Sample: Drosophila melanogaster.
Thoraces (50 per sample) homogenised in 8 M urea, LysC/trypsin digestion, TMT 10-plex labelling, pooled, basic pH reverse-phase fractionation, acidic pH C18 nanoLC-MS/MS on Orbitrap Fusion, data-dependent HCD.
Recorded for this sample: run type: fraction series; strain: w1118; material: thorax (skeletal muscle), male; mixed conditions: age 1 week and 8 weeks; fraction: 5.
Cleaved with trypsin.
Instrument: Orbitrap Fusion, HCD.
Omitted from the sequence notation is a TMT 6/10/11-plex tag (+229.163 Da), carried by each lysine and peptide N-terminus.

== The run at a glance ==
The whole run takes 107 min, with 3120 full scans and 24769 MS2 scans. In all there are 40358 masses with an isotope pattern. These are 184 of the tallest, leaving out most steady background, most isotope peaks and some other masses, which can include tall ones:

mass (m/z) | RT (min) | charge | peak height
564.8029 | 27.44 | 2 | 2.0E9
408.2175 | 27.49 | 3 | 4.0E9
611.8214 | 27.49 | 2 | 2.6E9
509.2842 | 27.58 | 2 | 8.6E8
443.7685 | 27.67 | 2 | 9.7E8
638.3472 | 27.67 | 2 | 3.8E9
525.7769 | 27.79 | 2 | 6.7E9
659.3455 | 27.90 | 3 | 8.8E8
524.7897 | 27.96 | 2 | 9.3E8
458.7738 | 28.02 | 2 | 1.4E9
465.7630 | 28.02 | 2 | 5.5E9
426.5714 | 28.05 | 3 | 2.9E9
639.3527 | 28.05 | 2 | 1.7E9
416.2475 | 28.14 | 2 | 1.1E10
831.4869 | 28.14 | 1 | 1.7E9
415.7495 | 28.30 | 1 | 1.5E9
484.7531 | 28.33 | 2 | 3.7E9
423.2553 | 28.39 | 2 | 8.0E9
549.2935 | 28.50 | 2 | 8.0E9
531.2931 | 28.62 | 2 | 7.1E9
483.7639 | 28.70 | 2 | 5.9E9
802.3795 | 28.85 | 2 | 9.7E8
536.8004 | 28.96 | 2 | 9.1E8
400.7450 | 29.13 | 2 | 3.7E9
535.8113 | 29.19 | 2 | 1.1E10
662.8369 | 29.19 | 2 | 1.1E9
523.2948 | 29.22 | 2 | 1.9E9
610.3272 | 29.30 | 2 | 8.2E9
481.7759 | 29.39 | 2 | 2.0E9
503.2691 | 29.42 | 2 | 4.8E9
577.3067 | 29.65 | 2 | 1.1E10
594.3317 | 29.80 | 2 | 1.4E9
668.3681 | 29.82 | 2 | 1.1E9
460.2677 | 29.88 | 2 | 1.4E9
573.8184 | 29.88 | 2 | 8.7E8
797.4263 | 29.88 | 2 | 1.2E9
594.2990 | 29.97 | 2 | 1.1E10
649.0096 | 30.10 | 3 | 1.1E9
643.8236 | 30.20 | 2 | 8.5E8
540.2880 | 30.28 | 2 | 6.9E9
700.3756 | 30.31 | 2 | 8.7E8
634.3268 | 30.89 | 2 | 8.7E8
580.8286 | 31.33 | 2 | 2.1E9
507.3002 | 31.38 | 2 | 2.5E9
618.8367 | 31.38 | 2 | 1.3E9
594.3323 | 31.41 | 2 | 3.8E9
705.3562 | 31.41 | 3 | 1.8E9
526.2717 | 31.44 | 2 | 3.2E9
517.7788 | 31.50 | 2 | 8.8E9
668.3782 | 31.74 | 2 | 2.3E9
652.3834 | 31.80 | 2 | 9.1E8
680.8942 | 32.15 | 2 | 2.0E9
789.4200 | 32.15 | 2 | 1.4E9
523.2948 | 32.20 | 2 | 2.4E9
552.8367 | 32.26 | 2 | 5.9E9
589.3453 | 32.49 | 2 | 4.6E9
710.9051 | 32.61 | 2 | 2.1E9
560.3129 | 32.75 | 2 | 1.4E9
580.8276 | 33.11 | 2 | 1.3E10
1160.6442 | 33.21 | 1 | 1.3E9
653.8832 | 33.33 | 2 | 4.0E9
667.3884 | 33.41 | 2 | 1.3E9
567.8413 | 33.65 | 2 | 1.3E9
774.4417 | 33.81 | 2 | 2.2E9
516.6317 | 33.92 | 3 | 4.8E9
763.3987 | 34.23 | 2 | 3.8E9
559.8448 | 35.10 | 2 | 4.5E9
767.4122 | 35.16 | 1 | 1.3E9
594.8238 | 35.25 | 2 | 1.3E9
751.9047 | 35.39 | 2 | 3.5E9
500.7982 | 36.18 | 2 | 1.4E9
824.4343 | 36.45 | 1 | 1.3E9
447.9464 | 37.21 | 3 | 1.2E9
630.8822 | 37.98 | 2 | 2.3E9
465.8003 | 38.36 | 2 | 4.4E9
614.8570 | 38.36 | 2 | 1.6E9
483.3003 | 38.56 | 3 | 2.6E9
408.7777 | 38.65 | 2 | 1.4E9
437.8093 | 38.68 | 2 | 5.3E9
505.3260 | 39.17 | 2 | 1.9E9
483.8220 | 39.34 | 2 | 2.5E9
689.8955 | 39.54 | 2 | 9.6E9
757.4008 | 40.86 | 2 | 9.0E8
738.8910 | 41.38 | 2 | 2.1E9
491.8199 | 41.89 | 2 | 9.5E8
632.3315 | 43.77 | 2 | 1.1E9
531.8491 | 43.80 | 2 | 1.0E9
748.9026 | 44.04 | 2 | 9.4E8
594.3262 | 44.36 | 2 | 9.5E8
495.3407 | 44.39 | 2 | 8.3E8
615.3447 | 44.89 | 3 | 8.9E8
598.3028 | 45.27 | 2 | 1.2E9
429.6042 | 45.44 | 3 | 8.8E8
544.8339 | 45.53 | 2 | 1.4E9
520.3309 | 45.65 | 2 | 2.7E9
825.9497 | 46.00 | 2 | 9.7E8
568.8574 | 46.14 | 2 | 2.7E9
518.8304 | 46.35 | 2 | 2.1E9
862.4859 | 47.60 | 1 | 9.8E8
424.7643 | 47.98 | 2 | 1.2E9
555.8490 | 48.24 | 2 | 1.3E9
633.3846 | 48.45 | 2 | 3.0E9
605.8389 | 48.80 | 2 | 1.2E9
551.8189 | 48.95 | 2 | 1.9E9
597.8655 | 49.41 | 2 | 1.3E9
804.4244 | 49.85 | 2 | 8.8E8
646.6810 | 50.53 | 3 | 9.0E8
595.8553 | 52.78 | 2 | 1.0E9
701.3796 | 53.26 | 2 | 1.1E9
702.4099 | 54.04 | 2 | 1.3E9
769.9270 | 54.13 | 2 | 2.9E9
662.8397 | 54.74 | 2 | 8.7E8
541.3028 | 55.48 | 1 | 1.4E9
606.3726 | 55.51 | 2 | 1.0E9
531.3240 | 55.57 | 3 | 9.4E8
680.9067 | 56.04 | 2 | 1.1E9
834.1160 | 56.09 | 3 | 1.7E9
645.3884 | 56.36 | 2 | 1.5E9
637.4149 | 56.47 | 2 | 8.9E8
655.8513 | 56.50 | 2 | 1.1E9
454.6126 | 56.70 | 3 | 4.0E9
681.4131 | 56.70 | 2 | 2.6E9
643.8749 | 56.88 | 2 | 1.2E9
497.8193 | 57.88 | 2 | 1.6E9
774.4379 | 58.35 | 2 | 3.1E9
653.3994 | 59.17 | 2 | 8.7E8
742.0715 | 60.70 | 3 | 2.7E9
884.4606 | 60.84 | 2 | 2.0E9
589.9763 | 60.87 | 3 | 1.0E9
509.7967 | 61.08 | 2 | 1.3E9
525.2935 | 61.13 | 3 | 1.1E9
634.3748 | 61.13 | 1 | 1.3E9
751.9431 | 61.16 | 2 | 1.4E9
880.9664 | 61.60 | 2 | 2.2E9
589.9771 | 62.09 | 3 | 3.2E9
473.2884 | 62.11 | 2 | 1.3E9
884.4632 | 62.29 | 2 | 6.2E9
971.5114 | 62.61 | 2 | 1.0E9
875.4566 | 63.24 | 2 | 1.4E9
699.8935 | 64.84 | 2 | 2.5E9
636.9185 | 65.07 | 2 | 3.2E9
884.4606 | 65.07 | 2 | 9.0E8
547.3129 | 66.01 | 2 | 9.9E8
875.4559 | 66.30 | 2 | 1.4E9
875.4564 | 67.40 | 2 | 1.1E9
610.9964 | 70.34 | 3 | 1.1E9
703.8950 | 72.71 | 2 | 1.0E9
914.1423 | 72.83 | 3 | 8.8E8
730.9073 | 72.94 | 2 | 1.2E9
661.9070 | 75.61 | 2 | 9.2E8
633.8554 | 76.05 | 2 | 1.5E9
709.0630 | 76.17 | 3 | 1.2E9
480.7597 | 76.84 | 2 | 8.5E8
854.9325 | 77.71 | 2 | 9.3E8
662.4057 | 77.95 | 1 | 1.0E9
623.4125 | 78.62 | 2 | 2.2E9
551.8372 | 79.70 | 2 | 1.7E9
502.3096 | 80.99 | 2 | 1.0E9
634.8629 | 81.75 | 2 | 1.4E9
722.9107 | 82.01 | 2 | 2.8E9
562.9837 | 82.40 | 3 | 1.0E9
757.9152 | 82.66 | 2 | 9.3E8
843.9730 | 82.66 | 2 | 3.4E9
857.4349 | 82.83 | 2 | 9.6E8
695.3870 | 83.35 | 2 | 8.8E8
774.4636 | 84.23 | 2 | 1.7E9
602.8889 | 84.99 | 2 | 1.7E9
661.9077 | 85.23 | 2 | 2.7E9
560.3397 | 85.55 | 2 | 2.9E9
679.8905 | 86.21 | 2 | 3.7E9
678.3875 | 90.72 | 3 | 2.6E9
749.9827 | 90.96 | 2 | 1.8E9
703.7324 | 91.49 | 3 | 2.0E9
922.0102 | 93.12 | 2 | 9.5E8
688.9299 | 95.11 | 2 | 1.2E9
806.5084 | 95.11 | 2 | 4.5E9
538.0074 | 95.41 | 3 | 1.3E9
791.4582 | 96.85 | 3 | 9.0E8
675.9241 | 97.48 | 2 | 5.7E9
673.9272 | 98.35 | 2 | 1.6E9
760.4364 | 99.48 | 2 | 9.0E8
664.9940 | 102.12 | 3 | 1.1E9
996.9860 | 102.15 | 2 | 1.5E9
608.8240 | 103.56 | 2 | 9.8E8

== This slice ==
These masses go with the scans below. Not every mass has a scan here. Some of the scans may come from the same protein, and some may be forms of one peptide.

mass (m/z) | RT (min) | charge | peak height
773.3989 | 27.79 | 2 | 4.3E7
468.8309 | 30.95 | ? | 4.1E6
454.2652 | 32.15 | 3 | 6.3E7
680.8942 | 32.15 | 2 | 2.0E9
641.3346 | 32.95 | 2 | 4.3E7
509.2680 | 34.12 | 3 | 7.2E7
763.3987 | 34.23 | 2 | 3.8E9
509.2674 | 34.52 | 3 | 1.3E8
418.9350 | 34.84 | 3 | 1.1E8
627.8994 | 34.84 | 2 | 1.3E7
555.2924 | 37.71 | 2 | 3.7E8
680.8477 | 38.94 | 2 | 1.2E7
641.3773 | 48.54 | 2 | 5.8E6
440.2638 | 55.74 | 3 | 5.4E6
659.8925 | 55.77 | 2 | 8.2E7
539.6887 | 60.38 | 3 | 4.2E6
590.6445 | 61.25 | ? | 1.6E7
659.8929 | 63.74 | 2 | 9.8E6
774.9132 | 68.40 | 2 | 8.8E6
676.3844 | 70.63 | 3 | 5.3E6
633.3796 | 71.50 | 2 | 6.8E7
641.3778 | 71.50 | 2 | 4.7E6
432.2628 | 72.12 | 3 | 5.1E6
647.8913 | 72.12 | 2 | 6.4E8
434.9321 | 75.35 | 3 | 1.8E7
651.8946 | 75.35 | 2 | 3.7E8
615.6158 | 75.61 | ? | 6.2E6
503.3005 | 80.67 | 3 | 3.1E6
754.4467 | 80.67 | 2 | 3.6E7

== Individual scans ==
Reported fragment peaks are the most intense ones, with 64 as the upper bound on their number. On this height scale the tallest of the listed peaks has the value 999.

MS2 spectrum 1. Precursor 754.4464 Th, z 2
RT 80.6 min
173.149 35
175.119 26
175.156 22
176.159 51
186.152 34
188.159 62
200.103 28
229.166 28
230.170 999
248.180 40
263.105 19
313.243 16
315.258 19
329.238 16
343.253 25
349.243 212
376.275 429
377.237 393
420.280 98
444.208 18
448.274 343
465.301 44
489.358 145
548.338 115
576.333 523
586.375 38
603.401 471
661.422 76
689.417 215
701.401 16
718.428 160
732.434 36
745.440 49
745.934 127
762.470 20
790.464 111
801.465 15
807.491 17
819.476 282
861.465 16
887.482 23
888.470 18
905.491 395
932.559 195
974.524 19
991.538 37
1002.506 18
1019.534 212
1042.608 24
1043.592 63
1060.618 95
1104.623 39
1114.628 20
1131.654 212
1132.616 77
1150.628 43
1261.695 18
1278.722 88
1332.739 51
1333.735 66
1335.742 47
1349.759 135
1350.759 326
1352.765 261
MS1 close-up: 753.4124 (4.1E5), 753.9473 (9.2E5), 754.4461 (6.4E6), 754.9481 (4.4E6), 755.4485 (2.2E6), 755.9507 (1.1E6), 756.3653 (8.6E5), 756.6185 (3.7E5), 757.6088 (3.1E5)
Explained peaks: {"cleaved tag": 230.170, "b3+": 576.333, "y3+": 603.401, "y1+": 376.275, "b6+": 905.491, "b1+": 377.237, "b2+": 448.274, "y5+": 819.476, "b4+": 689.417, "a1+": 349.243, "b7+": 1019.534, "y8+": 1131.654, "y6+": 932.559, "y4+": 718.428, "y2+": 489.358, "prec-NH3++": 745.934, "a3+": 548.338, "b5+": 790.464, "a2+": 420.280, "y7+": 1060.618, "b8+": 1132.616, "a4+": 661.422, "y7-NH3+": 1043.592, "prec-H2O++": 745.440, "a8+": 1104.623, "y3-NH3+": 586.375, "a7+": 991.538, "internal-AQ": 200.103, "y7-H2O+": 1042.608, "b6-H2O+": 887.482, "a5+": 762.470, "b7-NH3+": 1002.506, "internal-LTDN": 444.208, "b6-NH3+": 888.470, "y4-NH3+": 701.401, "y5-H2O+": 801.465}
Hits:
- FAQLTDNLK: very high

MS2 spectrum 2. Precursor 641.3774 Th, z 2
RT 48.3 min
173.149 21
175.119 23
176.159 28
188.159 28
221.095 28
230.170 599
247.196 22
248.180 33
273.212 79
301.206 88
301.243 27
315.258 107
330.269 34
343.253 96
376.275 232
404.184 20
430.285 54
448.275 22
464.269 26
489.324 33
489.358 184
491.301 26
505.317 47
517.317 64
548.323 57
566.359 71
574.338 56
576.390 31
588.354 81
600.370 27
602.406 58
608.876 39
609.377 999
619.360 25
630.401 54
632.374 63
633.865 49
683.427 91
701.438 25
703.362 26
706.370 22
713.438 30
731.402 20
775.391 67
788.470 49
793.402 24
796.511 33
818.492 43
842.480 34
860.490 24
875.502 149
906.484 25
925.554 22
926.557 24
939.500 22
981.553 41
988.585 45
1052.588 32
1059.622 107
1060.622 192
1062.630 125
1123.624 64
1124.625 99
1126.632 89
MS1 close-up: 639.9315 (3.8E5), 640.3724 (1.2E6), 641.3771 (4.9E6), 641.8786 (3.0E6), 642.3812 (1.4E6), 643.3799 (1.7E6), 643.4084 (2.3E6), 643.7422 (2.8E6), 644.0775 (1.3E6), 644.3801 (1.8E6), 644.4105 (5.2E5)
Explained peaks: {"prec-CH4SO++": 609.377, "cleaved tag": 230.170, "y1+": 376.275, "y6-CH4SO+": 875.502, "a1+": 315.258, "b1+": 343.253, "y3-CH4SO+": 588.354, "b3+": 517.317, "prec-H2O++": 632.374, "a4+": 602.406, "b2+": 430.285, "b4+": 630.401, "y5-CH4SO+": 788.470, "y2+": 505.317, "b6-CH4SO+": 842.480, "a3+": 489.324, "b5-CH4SO+": 713.438, "y4-CH4SO+": 701.438, "b6+": 906.484, "y6+": 939.500}
Hits:
- ISSLM(ox)EK: very high

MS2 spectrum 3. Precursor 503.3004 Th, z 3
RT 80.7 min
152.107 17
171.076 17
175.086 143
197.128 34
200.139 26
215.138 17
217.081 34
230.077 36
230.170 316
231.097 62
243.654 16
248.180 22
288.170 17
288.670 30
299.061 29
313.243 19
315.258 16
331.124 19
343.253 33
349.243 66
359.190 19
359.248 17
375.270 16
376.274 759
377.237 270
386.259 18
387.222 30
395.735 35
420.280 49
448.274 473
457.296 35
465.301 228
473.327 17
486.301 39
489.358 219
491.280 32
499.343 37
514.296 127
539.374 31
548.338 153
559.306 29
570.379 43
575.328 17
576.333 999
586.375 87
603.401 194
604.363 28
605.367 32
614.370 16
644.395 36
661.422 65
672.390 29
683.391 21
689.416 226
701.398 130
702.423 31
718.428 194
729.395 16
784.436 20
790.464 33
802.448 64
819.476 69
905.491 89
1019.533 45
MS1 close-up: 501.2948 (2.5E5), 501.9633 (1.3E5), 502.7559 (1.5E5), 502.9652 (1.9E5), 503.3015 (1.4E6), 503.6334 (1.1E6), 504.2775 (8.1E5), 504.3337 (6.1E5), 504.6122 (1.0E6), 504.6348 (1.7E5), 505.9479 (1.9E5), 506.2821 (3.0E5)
Same neutral mass as scan 1, in a different charge state and at about the same time. The peaks in common include that scan's b5+, b6+, b7+, y1+, y2+, y3+, y4+ and y5+.
Explained peaks: {"b3+": 576.333, "y1+": 376.274, "b2+": 448.274, "cleaved tag": 230.170, "b1+": 377.237, "b4+": 689.416, "y2+": 489.358, "y4+": 718.428, "y3+": 603.401, "a3+": 548.338, "y4-NH3+": 701.398, "b6+": 905.491, "y3-NH3+": 586.375, "y5+": 819.476, "a1+": 349.243, "a4+": 661.422, "y5-NH3+": 802.448, "a2+": 420.280, "b7+": 1019.533, "internal-DN": 230.077, "internal-TD": 217.081, "internal-LT-H2O": 197.128, "b5+": 790.464, "b4-NH3+": 672.390, "b3-NH3+": 559.306, "internal-TDN": 331.124, "internal-LT": 215.138, "y1-NH3+": 359.248}
Hits:
- FAQLTDNLK: very high

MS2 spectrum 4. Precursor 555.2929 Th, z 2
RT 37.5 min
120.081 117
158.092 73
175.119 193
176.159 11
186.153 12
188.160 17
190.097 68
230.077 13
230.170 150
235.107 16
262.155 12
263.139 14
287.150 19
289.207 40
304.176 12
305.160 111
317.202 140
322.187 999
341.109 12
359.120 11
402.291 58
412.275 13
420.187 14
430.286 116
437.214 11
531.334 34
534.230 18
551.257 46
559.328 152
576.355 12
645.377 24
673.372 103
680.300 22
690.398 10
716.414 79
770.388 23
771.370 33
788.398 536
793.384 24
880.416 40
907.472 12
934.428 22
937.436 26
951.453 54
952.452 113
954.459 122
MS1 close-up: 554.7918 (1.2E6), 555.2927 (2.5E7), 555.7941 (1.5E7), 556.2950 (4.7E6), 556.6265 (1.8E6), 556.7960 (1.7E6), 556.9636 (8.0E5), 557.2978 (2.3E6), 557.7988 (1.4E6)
Explained peaks: {"y2+": 322.187, "b5+": 788.398, "y1+": 175.119, "b3+": 559.328, "cleaved tag": 230.170, "b1+": 317.202, "immonium F": 120.081, "b2+": 430.286, "y2-NH3+": 305.160, "b4+": 673.372, "y1-NH3+": 158.092, "a2+": 402.291, "y4+": 551.257, "a1+": 289.207, "a3+": 531.334, "b5-NH3+": 771.370, "y6+": 793.384, "a4+": 645.377, "b5-H2O+": 770.388, "y5+": 680.300, "y4-NH3+": 534.230, "y3-NH3+": 420.187, "b2-H2O+": 412.275, "internal-ND": 230.077, "internal-END-H2O": 341.109, "y2-H2O+": 304.176, "internal-END": 359.120, "y3+": 437.214}
Hits:
- SIENDFR: moderate
- SLENDFR: very low
These differ only by I and L, which have the same mass.

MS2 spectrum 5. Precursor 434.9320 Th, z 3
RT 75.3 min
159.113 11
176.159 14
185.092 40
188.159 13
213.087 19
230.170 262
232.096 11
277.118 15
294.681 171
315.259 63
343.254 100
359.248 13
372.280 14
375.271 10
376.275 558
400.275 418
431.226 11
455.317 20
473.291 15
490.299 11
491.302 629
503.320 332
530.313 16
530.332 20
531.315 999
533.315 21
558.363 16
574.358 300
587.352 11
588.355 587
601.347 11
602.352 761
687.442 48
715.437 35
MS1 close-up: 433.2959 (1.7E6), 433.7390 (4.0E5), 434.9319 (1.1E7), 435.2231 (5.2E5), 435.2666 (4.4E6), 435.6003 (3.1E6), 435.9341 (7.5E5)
Explained peaks: {"b3+": 531.315, "b4+": 602.352, "y2+": 491.302, "y3+": 588.355, "y1+": 376.275, "b2+": 400.275, "a3+": 503.320, "a4+": 574.358, "cleaved tag": 230.170, "y3++": 294.681, "b1+": 343.254, "a1+": 315.259, "a5+": 687.442, "internal-PD-CO": 185.092, "b5+": 715.437, "internal-PD": 213.087, "y2-H2O+": 473.291, "a2+": 372.280, "y1-NH3+": 359.248}
Hits:
- LGMAIPDK: very high

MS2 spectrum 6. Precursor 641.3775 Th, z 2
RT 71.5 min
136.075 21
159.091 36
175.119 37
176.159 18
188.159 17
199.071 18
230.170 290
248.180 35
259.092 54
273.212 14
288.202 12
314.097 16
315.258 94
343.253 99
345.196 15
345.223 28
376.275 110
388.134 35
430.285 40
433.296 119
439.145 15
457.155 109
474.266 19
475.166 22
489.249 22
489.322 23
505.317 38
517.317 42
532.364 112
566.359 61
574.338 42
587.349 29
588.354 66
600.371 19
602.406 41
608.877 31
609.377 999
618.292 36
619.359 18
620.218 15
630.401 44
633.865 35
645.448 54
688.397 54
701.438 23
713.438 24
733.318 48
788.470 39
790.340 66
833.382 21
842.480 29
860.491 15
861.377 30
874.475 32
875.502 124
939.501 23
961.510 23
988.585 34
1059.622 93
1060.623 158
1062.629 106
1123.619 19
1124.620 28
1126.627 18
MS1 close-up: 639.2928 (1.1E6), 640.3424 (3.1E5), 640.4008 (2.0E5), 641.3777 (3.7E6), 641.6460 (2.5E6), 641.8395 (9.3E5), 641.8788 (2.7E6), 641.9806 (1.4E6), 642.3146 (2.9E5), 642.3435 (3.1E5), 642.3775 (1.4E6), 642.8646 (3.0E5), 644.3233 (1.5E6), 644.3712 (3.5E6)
The same precursor as scan 2, but 23 min later. Recurring here: scan 2's b1+, b2+, b3+, b4+, y1+, y2+ and y6+.
Explained peaks: {"prec-CH4SO++": 609.377, "cleaved tag": 230.170, "y6-CH4SO+": 875.502, "y1+": 376.275, "b1+": 343.253, "a1+": 315.258, "y3-CH4SO+": 588.354, "b4+": 630.401, "b3+": 517.317, "a4+": 602.406, "b2+": 430.285, "y5-CH4SO+": 788.470, "y2+": 505.317, "b6-CH4SO+": 842.480, "b5-CH4SO+": 713.438, "a3+": 489.322, "y4-CH4SO+": 701.438, "y6+": 939.501}
Hits:
- ISSLM(ox)EK: high

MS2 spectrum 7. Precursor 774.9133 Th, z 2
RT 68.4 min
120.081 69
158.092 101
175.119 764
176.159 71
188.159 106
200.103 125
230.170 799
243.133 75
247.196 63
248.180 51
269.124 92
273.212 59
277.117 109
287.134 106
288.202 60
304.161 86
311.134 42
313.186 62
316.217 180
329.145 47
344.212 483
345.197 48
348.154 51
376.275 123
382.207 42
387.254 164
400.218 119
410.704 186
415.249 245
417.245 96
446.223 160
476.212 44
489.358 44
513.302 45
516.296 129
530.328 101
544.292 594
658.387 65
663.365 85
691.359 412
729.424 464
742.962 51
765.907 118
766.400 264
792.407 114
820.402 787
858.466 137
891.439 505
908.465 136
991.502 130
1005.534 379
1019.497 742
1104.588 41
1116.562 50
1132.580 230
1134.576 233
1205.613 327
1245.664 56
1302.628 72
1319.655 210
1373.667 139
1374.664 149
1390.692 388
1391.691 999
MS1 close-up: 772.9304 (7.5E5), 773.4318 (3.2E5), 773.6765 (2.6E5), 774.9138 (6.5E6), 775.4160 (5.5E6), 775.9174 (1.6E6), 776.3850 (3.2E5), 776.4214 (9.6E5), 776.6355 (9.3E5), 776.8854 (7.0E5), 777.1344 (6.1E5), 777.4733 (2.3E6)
Explained peaks: {"cleaved tag": 230.170, "b5+": 820.402, "y1+": 175.119, "b7+": 1019.497, "b3+": 544.292, "b6+": 891.439, "b1+": 344.212, "y6+": 729.424, "b4+": 691.359, "y8+": 1005.534, "y10+": 1205.613, "prec-NH3++": 766.400, "b2+": 415.249, "y9+": 1134.576, "b8+": 1132.580, "a1+": 316.217, "a2+": 387.254, "y7+": 858.466, "a7+": 991.502, "a3+": 516.296, "internal-AQ": 200.103, "y3-NH3+": 400.218, "prec-H2O++": 765.907, "a5+": 792.407, "internal-EF": 277.117, "y2-NH3+": 287.134, "y4+": 530.328, "y1-NH3+": 158.092, "y3+": 417.245, "y2+": 304.161, "a4+": 663.365, "internal-LE": 243.133, "immonium F": 120.081, "y5+": 658.387, "internal-AQL": 313.186, "b9+": 1245.664, "internal-AEF": 348.154, "y9-H2O+": 1116.562, "internal-EAQ": 329.145, "y4-NH3+": 513.302, "internal-FEAQ": 476.212, "internal-EAQ-H2O": 311.134, "a8+": 1104.588}
Hits:
- NAEFEAQLLER: very high

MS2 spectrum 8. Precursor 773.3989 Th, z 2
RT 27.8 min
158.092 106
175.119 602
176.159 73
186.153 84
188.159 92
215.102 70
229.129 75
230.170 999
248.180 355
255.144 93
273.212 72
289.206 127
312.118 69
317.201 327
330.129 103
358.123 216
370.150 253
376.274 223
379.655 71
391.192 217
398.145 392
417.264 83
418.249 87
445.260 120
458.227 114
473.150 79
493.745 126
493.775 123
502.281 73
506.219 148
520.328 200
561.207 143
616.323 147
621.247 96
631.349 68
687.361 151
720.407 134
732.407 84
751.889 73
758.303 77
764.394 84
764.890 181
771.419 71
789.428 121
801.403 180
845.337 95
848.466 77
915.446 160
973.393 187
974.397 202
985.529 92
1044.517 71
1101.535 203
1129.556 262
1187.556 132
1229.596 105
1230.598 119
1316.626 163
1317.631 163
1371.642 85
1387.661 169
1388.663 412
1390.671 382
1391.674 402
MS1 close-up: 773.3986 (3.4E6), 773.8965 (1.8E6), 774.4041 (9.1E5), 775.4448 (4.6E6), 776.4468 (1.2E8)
Explained peaks: {"cleaved tag": 230.170, "y1+": 175.119, "b1+": 317.201, "y12+": 1101.535, "prec-NH3++": 764.890, "b7+": 801.403, "b8+": 915.446, "b6+": 687.361, "b5+": 616.323, "b11+": 1187.556, "a1+": 289.206, "b2+": 445.260, "y13+ isotope": 1230.598, "y1-NH3+": 158.092, "y13+": 1229.596, "prec-H2O++": 764.394, "a2+": 417.264, "y2-NH3+": 229.129, "b3+": 502.281, "y11+": 1044.517, "y6+": 631.349}
Hits:
- SQGGGANNASNLAR: very high

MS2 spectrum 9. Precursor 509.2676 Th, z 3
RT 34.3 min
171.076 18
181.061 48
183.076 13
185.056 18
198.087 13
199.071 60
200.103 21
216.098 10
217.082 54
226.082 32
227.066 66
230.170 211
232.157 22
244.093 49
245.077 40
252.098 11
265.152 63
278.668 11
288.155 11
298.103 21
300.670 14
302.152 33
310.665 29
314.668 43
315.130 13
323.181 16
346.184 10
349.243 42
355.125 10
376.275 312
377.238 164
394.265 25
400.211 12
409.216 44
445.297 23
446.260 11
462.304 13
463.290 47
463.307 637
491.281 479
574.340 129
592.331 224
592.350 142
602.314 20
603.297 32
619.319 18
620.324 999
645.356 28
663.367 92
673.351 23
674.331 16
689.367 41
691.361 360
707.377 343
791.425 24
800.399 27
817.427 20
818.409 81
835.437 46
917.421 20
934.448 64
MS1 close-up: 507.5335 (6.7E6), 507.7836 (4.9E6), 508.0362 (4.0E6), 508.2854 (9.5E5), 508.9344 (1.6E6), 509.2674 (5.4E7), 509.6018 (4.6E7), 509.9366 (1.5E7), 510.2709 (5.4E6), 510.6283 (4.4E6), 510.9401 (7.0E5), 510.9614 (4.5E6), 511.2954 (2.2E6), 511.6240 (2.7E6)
Explained peaks: {"b3+": 620.324, "y2+": 463.307, "b2+": 491.281, "b4+": 691.361, "y4+": 707.377, "y1+": 376.275, "a3+": 592.331, "cleaved tag": 230.170, "b1+": 377.238, "y3+": 592.350, "y3-H2O+": 574.340, "a4+": 663.367, "y5-NH3+": 818.409, "internal-DE-H2O": 227.066, "b6+": 934.448, "internal-ES-H2O": 199.071, "internal-ES": 217.082, "internal-NE": 244.093, "a2+": 463.290, "y5+": 835.437, "y5-H2O++": 409.216, "a1+": 349.243, "y4-H2O+": 689.367, "internal-DE": 245.077, "b3-NH3+": 603.297, "internal-NE-H2O": 226.082, "b4-H2O+": 673.351, "y2-H2O+": 445.297, "y2++": 232.157, "internal-AQ": 200.103, "y5-H2O+": 817.427, "b3-H2O+": 602.314, "b6-NH3+": 917.421, "b4-NH3+": 674.331, "internal-NEA": 315.130, "internal-NE-CO": 216.098}
Hits:
- FNEAQDESK: very high

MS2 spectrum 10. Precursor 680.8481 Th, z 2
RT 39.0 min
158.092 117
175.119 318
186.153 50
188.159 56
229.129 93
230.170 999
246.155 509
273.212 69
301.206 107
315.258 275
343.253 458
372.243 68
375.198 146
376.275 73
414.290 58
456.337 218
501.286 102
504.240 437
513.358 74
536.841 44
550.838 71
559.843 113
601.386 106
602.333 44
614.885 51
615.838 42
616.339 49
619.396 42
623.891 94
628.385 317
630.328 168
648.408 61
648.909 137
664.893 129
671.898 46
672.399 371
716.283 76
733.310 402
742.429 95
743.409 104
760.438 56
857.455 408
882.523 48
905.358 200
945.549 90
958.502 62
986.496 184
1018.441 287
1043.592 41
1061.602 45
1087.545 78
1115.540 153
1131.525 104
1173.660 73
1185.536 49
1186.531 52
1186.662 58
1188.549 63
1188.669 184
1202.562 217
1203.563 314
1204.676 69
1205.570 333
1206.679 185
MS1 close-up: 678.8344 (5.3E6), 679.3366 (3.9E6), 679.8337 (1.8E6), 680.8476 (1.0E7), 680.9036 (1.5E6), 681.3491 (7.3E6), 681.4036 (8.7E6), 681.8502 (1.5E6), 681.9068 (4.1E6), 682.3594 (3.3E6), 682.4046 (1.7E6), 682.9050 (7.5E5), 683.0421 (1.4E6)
Explained peaks: {"cleaved tag": 230.170, "y2+": 246.155, "b1+": 343.253, "y4+": 504.240, "b6+": 857.455, "y6+": 733.310, "y1+": 175.119, "b4+": 628.385, "y9+": 1018.441, "a1+": 315.258, "b2+": 456.337, "y8+": 905.358, "b7+": 986.496, "b8+": 1115.540, "y3+": 375.198, "y1-NH3+": 158.092, "b5+": 742.429, "y2-NH3+": 229.129, "a8+": 1087.545, "y6-NH3+": 716.283, "b3+": 513.358, "a7+": 958.502}
Hits:
- LLGDNDEEAR: very high

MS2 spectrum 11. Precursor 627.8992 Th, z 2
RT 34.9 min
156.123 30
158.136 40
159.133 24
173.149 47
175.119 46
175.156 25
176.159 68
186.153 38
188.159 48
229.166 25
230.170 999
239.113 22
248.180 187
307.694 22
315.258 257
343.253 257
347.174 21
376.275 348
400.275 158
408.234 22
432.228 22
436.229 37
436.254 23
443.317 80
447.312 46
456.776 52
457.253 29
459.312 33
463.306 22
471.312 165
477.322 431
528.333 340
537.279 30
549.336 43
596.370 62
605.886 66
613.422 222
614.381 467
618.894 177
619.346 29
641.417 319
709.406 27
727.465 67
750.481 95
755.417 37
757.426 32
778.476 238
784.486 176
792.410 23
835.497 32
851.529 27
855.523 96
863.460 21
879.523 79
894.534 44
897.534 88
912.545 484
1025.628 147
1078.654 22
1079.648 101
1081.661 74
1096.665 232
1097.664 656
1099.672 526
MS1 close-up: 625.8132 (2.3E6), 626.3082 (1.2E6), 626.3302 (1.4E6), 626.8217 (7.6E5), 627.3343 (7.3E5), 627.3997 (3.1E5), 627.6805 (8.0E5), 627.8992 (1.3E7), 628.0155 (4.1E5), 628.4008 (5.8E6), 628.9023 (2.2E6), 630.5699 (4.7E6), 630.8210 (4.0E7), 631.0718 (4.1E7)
Explained peaks: {"cleaved tag": 230.170, "y7+": 912.545, "y3+": 614.381, "y2+": 477.322, "y1+": 376.275, "b4+": 528.333, "b5+": 641.417, "b1+": 343.253, "a1+": 315.258, "b6+": 778.476, "a5+": 613.422, "prec-H2O++": 618.894, "y5+": 784.486, "b3+": 471.312, "b2+": 400.275, "y6+": 855.523, "a6+": 750.481, "a3+": 443.317, "b7+": 879.523, "y4+": 727.465, "y3-H2O+": 596.370, "y7++": 456.776, "y7-H2O+": 894.534, "y2-H2O+": 459.312, "a7+": 851.529, "internal-HT": 239.113}
Hits:
- IGAGIHTK: very high

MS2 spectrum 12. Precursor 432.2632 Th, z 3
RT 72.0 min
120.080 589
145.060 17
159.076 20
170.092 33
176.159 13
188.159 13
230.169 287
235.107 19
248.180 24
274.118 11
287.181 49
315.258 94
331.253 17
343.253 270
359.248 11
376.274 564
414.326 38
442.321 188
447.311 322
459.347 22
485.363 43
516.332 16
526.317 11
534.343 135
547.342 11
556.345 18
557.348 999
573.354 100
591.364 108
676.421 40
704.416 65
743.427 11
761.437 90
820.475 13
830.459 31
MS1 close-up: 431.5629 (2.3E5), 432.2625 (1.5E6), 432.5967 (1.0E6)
Explained peaks: {"b3+": 557.348, "immonium F": 120.080, "y1+": 376.274, "y2+": 447.311, "cleaved tag": 230.169, "b1+": 343.253, "b2+": 442.321, "y3+": 534.343, "y4+": 591.364, "y4-H2O+": 573.354, "a1+": 315.258, "b5+": 761.437, "b4+": 704.416, "y4-H2O++": 287.181, "a4+": 676.421, "a2+": 414.326, "b6-H2O+": 830.459, "internal-SA": 159.076, "internal-GS": 145.060, "y3-H2O+": 516.332, "y1-NH3+": 359.248, "b5-H2O+": 743.427}
Hits:
- LVDFGSAK: very high

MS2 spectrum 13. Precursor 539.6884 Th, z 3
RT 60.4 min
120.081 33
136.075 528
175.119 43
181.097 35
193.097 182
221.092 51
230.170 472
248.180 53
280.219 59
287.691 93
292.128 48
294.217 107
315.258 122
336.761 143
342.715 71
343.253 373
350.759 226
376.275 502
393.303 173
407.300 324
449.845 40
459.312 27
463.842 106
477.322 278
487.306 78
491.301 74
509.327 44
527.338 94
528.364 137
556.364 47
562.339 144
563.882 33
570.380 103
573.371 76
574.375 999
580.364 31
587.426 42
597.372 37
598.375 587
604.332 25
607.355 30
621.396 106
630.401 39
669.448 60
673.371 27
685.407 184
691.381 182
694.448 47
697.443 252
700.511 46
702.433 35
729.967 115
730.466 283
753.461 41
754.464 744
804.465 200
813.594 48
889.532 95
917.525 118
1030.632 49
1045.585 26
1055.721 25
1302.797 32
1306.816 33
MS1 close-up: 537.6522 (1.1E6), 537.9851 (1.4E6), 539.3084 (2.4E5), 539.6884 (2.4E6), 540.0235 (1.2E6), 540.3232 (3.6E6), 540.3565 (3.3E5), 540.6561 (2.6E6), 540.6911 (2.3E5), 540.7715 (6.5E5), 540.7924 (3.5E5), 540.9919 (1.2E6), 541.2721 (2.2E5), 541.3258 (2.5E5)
Explained peaks: {"y1+": 376.275, "cleaved tag": 230.170, "b3++": 407.300, "b2++": 350.759, "y5+": 804.465, "y4+": 691.381, "y3+": 562.339, "b5++": 528.364, "b1++": 294.217, "b7++": 621.396, "b4++": 463.842, "y2+": 491.301, "y7+": 1030.632, "b3+": 813.594, "b2+": 700.511, "b1+": 587.426, "b6++": 563.882, "y4-H2O+": 673.371, "b5+": 1055.721}
Hits:
- KLIIEADK: very high

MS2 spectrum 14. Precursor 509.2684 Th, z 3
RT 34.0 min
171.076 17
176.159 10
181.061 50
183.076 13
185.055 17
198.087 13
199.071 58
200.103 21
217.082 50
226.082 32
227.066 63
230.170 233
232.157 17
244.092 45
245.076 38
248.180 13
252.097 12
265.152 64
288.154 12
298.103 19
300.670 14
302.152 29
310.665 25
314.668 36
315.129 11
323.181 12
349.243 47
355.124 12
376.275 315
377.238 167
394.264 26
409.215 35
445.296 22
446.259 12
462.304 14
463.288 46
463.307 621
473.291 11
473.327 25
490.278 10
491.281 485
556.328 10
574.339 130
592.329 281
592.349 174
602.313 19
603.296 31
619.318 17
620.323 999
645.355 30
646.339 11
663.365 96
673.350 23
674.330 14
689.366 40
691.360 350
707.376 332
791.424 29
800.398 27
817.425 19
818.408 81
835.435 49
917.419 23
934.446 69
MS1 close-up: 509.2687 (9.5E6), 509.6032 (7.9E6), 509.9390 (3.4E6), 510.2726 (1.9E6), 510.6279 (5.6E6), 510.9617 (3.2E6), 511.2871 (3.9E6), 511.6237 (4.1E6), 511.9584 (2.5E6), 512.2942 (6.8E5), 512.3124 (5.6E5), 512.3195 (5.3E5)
Same precursor as scan 9 and at about the same time. The peaks in common include scan 9's b4+, b6+, y1+, y2+, y2++, y3+, y4+ and y5+.
Explained peaks: {"b3+": 620.323, "y2+": 463.307, "b2+": 491.281, "b4+": 691.360, "y4+": 707.376, "y1+": 376.275, "a3+": 592.329, "cleaved tag": 230.170, "y3+": 592.349, "b1+": 377.238, "y3-H2O+": 574.339, "a4+": 663.365, "y5-NH3+": 818.408, "b6+": 934.446, "internal-DE-H2O": 227.066, "internal-ES-H2O": 199.071, "internal-ES": 217.082, "y5+": 835.435, "a1+": 349.243, "a2+": 463.288, "internal-NE": 244.092, "y4-H2O+": 689.366, "internal-DE": 245.076, "y5-H2O++": 409.215, "internal-NE-H2O": 226.082, "b3-NH3+": 603.296, "b4-H2O+": 673.350, "b6-NH3+": 917.419, "y2-H2O+": 445.296, "internal-AQ": 200.103, "b3-H2O+": 602.313, "y5-H2O+": 817.425, "y2++": 232.157, "b4-NH3+": 674.330, "internal-NEA": 315.129}
Hits:
- FNEAQDESK: very high

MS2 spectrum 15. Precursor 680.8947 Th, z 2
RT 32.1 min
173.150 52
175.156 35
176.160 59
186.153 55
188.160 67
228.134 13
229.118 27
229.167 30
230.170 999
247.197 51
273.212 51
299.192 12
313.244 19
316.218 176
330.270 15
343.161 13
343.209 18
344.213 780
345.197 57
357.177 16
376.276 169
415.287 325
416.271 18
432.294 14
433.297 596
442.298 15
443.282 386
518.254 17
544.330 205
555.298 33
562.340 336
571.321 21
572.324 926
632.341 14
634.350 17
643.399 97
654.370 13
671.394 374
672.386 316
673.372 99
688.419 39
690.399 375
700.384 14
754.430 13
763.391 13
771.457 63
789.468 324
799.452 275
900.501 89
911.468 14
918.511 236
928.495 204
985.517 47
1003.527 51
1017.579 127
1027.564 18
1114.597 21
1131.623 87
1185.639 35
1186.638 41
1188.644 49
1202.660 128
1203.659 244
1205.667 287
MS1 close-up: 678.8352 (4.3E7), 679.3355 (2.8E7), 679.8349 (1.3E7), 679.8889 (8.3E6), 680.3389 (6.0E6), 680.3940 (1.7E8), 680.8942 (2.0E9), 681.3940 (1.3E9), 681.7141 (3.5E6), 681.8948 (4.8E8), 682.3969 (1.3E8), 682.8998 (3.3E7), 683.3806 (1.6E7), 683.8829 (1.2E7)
Explained peaks: {"cleaved tag": 230.170, "b3+": 572.324, "b1+": 344.213, "y2+": 433.297, "b2+": 443.282, "y4+": 690.399, "b4+": 671.394, "y3+": 562.340, "a2+": 415.287, "y5+": 789.468, "prec-NH3++": 672.386, "b5+": 799.452, "y6+": 918.511, "a3+": 544.330, "b6+": 928.495, "a1+": 316.218, "y1+": 376.276, "y7+": 1017.579, "y4-NH3+": 673.372, "a4+": 643.399, "y6-H2O+": 900.501, "y5-H2O+": 771.457, "b7+": 985.517, "b3-NH3+": 555.298, "internal-VE": 229.118, "y2-NH3+": 416.271, "internal-EVQ": 357.177, "b6-NH3+": 911.468, "b4-NH3+": 654.370, "internal-VQ": 228.134}
Hits:
- NVEVQEGK: very high

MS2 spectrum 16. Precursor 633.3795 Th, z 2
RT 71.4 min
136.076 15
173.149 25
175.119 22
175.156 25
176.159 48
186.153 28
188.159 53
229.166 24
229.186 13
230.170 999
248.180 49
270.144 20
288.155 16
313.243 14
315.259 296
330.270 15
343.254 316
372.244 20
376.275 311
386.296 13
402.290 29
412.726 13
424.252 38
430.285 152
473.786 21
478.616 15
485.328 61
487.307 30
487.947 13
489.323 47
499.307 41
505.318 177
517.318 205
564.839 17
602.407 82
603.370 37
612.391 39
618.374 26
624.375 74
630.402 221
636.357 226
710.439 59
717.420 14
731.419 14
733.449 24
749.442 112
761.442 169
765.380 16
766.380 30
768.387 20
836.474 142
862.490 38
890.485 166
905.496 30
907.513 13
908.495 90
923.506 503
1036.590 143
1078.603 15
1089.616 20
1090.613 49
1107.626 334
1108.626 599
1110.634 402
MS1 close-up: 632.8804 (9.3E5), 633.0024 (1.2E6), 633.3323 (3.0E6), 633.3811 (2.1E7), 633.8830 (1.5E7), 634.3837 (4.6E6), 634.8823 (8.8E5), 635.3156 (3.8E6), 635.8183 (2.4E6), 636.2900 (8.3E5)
Against scan 2, this peptide measures about 16.00 Da lighter. The peaks in common include scan 2's b1+, b2+, b3+, b4+, y1+ and y2+. Moved by the same mass: that scan's b6+ to 890.485, y6+ to 923.506.
Explained peaks: {"cleaved tag": 230.170, "y6+": 923.506, "b1+": 343.254, "y1+": 376.275, "a1+": 315.259, "y3+": 636.357, "b4+": 630.402, "b3+": 517.318, "y2+": 505.318, "b5+": 761.442, "b6+": 890.485, "b2+": 430.285, "y5+": 836.474, "y4+": 749.442, "a4+": 602.407, "prec-H2O++": 624.375, "a3+": 489.323, "b3-H2O+": 499.307, "b4-H2O+": 612.391, "a6+": 862.490, "y6-H2O+": 905.496, "y2-H2O+": 487.307, "a2+": 402.290, "a5+": 733.449, "internal-SSL-H2O": 270.144, "internal-SSL": 288.155}
Hits:
- ISSLMEK: very high

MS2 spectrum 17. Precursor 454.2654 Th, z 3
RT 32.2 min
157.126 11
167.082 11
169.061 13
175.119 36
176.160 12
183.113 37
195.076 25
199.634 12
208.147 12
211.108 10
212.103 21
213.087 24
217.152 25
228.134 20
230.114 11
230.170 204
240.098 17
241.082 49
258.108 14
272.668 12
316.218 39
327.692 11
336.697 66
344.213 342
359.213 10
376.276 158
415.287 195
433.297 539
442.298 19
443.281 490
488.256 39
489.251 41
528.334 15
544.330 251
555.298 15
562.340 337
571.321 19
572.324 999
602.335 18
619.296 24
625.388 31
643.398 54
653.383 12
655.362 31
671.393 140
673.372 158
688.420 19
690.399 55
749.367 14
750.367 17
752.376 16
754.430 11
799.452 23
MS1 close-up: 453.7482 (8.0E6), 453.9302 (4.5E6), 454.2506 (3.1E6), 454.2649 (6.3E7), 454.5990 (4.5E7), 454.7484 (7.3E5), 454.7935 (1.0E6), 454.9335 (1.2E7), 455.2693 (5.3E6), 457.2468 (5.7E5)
The same neutral mass as scan 15, at another charge and at about the same time. Recurring here: that scan's b2+, b3+, b4+, b5+, y1+, y2+, y3+ and y4+.
Explained peaks: {"b3+": 572.324, "y2+": 433.297, "b2+": 443.281, "b1+": 344.213, "y3+": 562.340, "a3+": 544.330, "cleaved tag": 230.170, "a2+": 415.287, "y1+": 376.276, "y4-NH3+": 673.372, "b4+": 671.393, "y4-H2O++": 336.697, "y4+": 690.399, "a4+": 643.398, "a1+": 316.218, "y2++": 217.152, "b5+": 799.452, "internal-VQ": 228.134, "internal-QE-H2O": 240.098, "b3-NH3+": 555.298, "internal-QE": 258.108, "b4-H2O+": 653.383, "y3-H2O++": 272.668, "internal-QE-CO": 230.114}
Hits:
- NVEVQEGK: very high

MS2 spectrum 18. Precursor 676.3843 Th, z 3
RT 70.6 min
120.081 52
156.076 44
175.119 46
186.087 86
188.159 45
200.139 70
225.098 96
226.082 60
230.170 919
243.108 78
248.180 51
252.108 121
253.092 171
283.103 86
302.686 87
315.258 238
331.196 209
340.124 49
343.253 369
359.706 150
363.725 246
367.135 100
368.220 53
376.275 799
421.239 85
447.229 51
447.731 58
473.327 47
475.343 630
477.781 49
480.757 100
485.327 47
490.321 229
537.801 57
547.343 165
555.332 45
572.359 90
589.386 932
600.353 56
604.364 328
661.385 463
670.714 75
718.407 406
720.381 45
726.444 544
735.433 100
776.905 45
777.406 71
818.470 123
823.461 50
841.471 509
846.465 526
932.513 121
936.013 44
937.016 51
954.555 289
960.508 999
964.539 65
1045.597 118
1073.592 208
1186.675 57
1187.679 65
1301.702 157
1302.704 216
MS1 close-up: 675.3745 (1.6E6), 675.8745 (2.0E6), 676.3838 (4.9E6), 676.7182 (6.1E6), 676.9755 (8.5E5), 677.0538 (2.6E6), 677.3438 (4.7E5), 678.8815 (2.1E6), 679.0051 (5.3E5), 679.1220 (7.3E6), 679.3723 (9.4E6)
Explained peaks: {"b8+": 960.508, "y3+": 589.386, "cleaved tag": 230.170, "y1+": 376.275, "y2+": 475.343, "y4+": 726.444, "b7+": 846.465, "y5+": 841.471, "b5+": 661.385, "b6+": 718.407, "b1+": 343.253, "b4+": 604.364, "y6+": 954.555, "y4++": 363.725, "a1+": 315.258, "b2+": 490.321, "b11+ isotope": 1302.704, "b9+": 1073.592, "internal-DH": 253.092, "b3+": 547.343, "b11+": 1301.702, "a7+": 818.470, "a8+": 932.513, "internal-HN": 252.108, "a9+": 1045.597, "internal-DHN": 367.135, "internal-DH-CO": 225.098, "y3-NH3+": 572.359, "internal-GQ": 186.087, "y5++": 421.239, "internal-QN": 243.108, "prec-NH3+++": 670.714, "b13++ isotope": 777.406, "b10+ isotope": 1187.679, "b10+": 1186.675, "immonium F": 120.081, "y5-H2O+": 823.461, "y6++": 477.781, "b13++": 776.905}
Hits:
- IFGGGGQNIIDHNVK: very high

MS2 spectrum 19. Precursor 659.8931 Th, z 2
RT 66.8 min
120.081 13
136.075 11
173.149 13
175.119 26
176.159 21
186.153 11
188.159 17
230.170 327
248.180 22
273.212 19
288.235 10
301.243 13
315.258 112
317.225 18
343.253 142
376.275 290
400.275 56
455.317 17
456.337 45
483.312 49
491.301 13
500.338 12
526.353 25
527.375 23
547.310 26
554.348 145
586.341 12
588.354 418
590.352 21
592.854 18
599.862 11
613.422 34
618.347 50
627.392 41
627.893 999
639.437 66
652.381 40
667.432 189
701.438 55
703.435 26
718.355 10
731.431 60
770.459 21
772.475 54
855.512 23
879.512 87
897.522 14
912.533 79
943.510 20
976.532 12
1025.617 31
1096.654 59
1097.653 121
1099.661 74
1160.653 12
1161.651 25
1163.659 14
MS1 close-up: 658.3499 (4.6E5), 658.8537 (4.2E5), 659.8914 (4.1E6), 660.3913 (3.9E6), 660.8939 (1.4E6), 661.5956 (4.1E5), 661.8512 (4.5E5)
Compared with scan 5, the neutral mass is about 16.00 Da heavier. Recurring here: that scan's b1+, b2+, y1+, y2+ and y3+. Moved by the same mass: scan 5's b3+ to 547.310, b4+ to 618.347, b5+ to 731.431.
Explained peaks: {"prec-CH4SO++": 627.893, "y3+": 588.354, "cleaved tag": 230.170, "y1+": 376.275, "b5-CH4SO+": 667.432, "b4-CH4SO+": 554.348, "b1+": 343.253, "a1+": 315.258, "b7-CH4SO+": 879.512, "y7-CH4SO+": 912.533, "b5+": 731.431, "b2+": 400.275, "y4+": 701.438, "y5+": 772.475, "b4+": 618.347, "b3-CH4SO+": 483.312, "a5+": 703.435, "b3+": 547.310, "y6-CH4SO+": 855.512, "a4+": 590.352, "b7+": 943.510, "y2+": 491.301, "y7+": 976.532}
Hits:
- LGM(ox)AIPDK: very high

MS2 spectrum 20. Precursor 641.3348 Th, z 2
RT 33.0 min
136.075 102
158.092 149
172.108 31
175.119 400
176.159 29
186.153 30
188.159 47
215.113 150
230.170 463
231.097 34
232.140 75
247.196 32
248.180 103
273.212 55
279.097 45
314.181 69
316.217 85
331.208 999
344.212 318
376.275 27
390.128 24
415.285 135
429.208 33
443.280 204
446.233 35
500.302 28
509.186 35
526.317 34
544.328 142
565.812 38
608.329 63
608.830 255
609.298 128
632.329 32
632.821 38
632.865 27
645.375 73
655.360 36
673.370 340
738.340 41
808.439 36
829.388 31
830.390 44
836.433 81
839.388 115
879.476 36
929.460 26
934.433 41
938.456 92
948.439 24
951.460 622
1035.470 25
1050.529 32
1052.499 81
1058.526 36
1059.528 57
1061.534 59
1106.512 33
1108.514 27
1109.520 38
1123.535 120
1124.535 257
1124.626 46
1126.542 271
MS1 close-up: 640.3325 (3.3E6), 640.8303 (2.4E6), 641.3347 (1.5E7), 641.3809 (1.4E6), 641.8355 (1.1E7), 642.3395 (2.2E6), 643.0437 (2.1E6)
Explained peaks: {"y3+": 331.208, "b6+": 951.460, "cleaved tag": 230.170, "y1+": 175.119, "b4+": 673.370, "b1+": 344.212, "b2+": 443.280, "y2-NH3+": 215.113, "y1-NH3+": 158.092, "b3+": 544.328, "a2+": 415.285, "y5+": 609.298, "y7+": 839.388, "immonium Y": 136.075, "y8+": 938.456, "a1+": 316.217, "b5+": 836.433, "y2+": 232.140, "a4+": 645.375, "y3-NH3+": 314.181, "internal-YD": 279.097, "b6-NH3+": 934.433, "y6+": 738.340, "prec-NH3++": 632.821, "b4-H2O+": 655.360, "a5+": 808.439, "internal-TEYD": 509.186, "y4+": 446.233, "internal-TE": 231.097, "b3-H2O+": 526.317, "y4-NH3+": 429.208, "b7+": 1050.529, "prec-H2O++": 632.329}
Hits:
- NVTEYDVGR: very high

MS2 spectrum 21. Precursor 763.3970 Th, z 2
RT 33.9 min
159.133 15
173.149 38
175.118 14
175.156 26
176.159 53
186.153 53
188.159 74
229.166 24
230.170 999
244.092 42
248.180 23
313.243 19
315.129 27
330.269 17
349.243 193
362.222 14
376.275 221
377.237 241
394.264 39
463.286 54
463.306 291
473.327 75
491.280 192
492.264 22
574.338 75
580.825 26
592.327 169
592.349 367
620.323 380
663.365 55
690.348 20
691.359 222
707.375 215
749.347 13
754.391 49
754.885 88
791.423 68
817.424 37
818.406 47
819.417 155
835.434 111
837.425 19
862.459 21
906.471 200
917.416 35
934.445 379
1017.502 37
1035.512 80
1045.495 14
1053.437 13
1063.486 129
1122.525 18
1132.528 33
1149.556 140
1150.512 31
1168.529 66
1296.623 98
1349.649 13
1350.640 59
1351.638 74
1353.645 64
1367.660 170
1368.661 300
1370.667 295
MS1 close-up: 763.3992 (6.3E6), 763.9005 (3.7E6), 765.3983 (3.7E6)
The same neutral mass as scan 9, at another charge and at about the same time. The peaks in common include that scan's b3+, b4+, b6+, y1+, y2+, y3+, y4+ and y5+.
Explained peaks: {"cleaved tag": 230.170, "b3+": 620.323, "b6+": 934.445, "y3+": 592.349, "y2+": 463.306, "b1+": 377.237, "b4+": 691.359, "y1+": 376.275, "y4+": 707.375, "y6+": 906.471, "a1+": 349.243, "b2+": 491.280, "a3+": 592.327, "b5+": 819.417, "y8+": 1149.556, "b7+": 1063.486, "y5+": 835.434, "prec-NH3++": 754.885, "y7+": 1035.512, "y3-H2O+": 574.338, "a5+": 791.423, "a4+": 663.365, "a2+": 463.286, "prec-H2O++": 754.391, "y5-NH3+": 818.406, "internal-NE": 244.092, "y7-H2O+": 1017.502, "y5-H2O+": 817.424, "b6-NH3+": 917.416, "b8+": 1150.512, "internal-NEA": 315.129, "y4-NH3+": 690.348, "a8+": 1122.525}
Hits:
- FNEAQDESK: very high

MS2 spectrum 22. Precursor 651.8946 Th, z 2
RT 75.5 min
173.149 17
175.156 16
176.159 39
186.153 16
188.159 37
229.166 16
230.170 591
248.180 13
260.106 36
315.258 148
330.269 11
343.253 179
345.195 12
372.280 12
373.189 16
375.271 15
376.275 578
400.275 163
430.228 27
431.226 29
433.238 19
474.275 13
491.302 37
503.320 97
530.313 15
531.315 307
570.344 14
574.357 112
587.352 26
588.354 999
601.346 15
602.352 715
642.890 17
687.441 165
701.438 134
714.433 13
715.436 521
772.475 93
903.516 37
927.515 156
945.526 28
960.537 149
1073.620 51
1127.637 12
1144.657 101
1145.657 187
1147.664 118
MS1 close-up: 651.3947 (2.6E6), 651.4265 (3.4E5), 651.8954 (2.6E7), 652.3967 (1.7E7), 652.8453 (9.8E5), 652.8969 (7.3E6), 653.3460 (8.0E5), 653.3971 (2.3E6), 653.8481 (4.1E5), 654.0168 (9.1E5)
Same neutral mass as scan 5, at another charge and at about the same time. Recurring here: scan 5's b1+, b2+, b3+, b4+, b5+, y1+, y2+ and y3+.
Explained peaks: {"y3+": 588.354, "b4+": 602.352, "cleaved tag": 230.170, "y1+": 376.275, "b5+": 715.436, "b3+": 531.315, "b1+": 343.253, "a5+": 687.441, "b2+": 400.275, "b7+": 927.515, "y7+": 960.537, "a1+": 315.258, "y4+": 701.438, "a4+": 574.357, "a3+": 503.320, "y5+": 772.475, "y6+": 903.516, "y2+": 491.302, "internal-GMA": 260.106, "prec-H2O++": 642.890, "internal-GMAI": 373.189, "y3-H2O+": 570.344, "y2-NH3+": 474.275, "a2+": 372.280}
Hits:
- LGMAIPDK: very high

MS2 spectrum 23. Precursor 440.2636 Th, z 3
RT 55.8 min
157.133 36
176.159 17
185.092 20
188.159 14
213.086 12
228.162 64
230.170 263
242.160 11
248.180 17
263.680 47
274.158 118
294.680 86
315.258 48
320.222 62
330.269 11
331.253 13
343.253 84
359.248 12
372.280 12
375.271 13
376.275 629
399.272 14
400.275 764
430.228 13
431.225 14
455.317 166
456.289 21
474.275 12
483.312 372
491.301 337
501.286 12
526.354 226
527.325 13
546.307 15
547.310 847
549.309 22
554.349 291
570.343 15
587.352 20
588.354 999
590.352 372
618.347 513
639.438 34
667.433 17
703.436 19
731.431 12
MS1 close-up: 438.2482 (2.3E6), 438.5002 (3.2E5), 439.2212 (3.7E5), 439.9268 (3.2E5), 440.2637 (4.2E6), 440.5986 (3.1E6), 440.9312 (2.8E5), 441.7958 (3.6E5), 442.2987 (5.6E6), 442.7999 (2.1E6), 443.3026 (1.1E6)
Same neutral mass as scan 19, in a different charge state, but 11 min earlier. Recurring here: scan 19's b1+, b2+, b3+, b4+, b5+, y1+, y2+ and y3+.
Explained peaks: {"y3+": 588.354, "b3+": 547.310, "b2+": 400.275, "y1+": 376.275, "b4+": 618.347, "a4+": 590.352, "b3-CH4SO+": 483.312, "y2+": 491.301, "b4-CH4SO+": 554.349, "cleaved tag": 230.170, "y3++": 294.680, "b1+": 343.253, "a1+": 315.258, "internal-PD-CO": 185.092, "a5+": 703.436, "b5-CH4SO+": 667.433, "y3-H2O+": 570.343, "y1-NH3+": 359.248, "y2-NH3+": 474.275, "a2+": 372.280, "internal-PD": 213.086, "b5+": 731.431}
Hits:
- LGM(ox)AIPDK: very high

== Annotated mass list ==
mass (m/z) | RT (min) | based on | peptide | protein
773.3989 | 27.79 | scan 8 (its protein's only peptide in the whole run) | SQGGGANNASNLAR | UQCR-C1 (rests on one peptide)
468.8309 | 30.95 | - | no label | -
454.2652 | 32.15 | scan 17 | NVEVQEGK | Obsc
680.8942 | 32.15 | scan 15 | NVEVQEGK | Obsc
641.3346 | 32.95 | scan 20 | NVTEYDVGR | Obsc
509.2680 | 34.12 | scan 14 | FNEAQDESK | blw
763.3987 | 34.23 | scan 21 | FNEAQDESK | blw
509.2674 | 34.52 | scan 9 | FNEAQDESK | blw
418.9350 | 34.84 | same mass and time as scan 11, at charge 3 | IGAGIHTK | RpL3
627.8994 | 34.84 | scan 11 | IGAGIHTK | RpL3
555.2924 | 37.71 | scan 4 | SIENDFR (I or L uncertain) | RpL3
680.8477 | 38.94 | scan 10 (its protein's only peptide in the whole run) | LLGDNDEEAR | RE49565p (Q9VBA6) (rests on one peptide)
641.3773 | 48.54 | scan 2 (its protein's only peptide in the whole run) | ISSLM(ox)EK | Chmp1 (rests on one peptide)
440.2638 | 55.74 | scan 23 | LGM(ox)AIPDK | AGBE-RA
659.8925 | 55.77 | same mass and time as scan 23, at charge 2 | LGM(ox)AIPDK | AGBE-RA
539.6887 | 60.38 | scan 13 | KLIIEADK | ATP-citrate synthase (Q6AWP8)
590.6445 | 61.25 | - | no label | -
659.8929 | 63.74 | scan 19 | LGM(ox)AIPDK | AGBE-RA
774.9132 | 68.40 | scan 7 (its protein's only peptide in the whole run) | NAEFEAQLLER | LD34147p (Q7K3E2) (rests on one peptide)
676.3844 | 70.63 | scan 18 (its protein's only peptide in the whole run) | IFGGGGQNIIDHNVK | Tdrd3 (rests on one peptide)
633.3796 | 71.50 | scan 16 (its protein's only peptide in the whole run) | ISSLMEK | Chmp1 (rests on one peptide)
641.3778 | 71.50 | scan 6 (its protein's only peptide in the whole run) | ISSLM(ox)EK | Chmp1 (rests on one peptide)
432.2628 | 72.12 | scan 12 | LVDFGSAK | Obsc
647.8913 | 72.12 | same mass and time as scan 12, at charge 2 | LVDFGSAK | Obsc
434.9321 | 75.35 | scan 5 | LGMAIPDK | AGBE-RA
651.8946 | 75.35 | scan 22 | LGMAIPDK | AGBE-RA
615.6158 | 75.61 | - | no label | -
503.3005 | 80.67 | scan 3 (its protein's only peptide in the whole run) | FAQLTDNLK | JhI-26 (rests on one peptide)
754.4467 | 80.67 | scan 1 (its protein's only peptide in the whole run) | FAQLTDNLK | JhI-26 (rests on one peptide)

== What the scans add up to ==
- Scans 4 and 11: 2 peptides of Large ribosomal subunit protein uL3 (RpL3, O16797). These scans cover residues 145-151 and 287-294 of its 416 residues.
- Scans 12, 15, 17 and 20: 3 peptides of Protein Obscurin (Obsc, A8DYP0). These scans cover residues 1702-1709, 2779-2787 and 4036-4043 of its 4218 residues.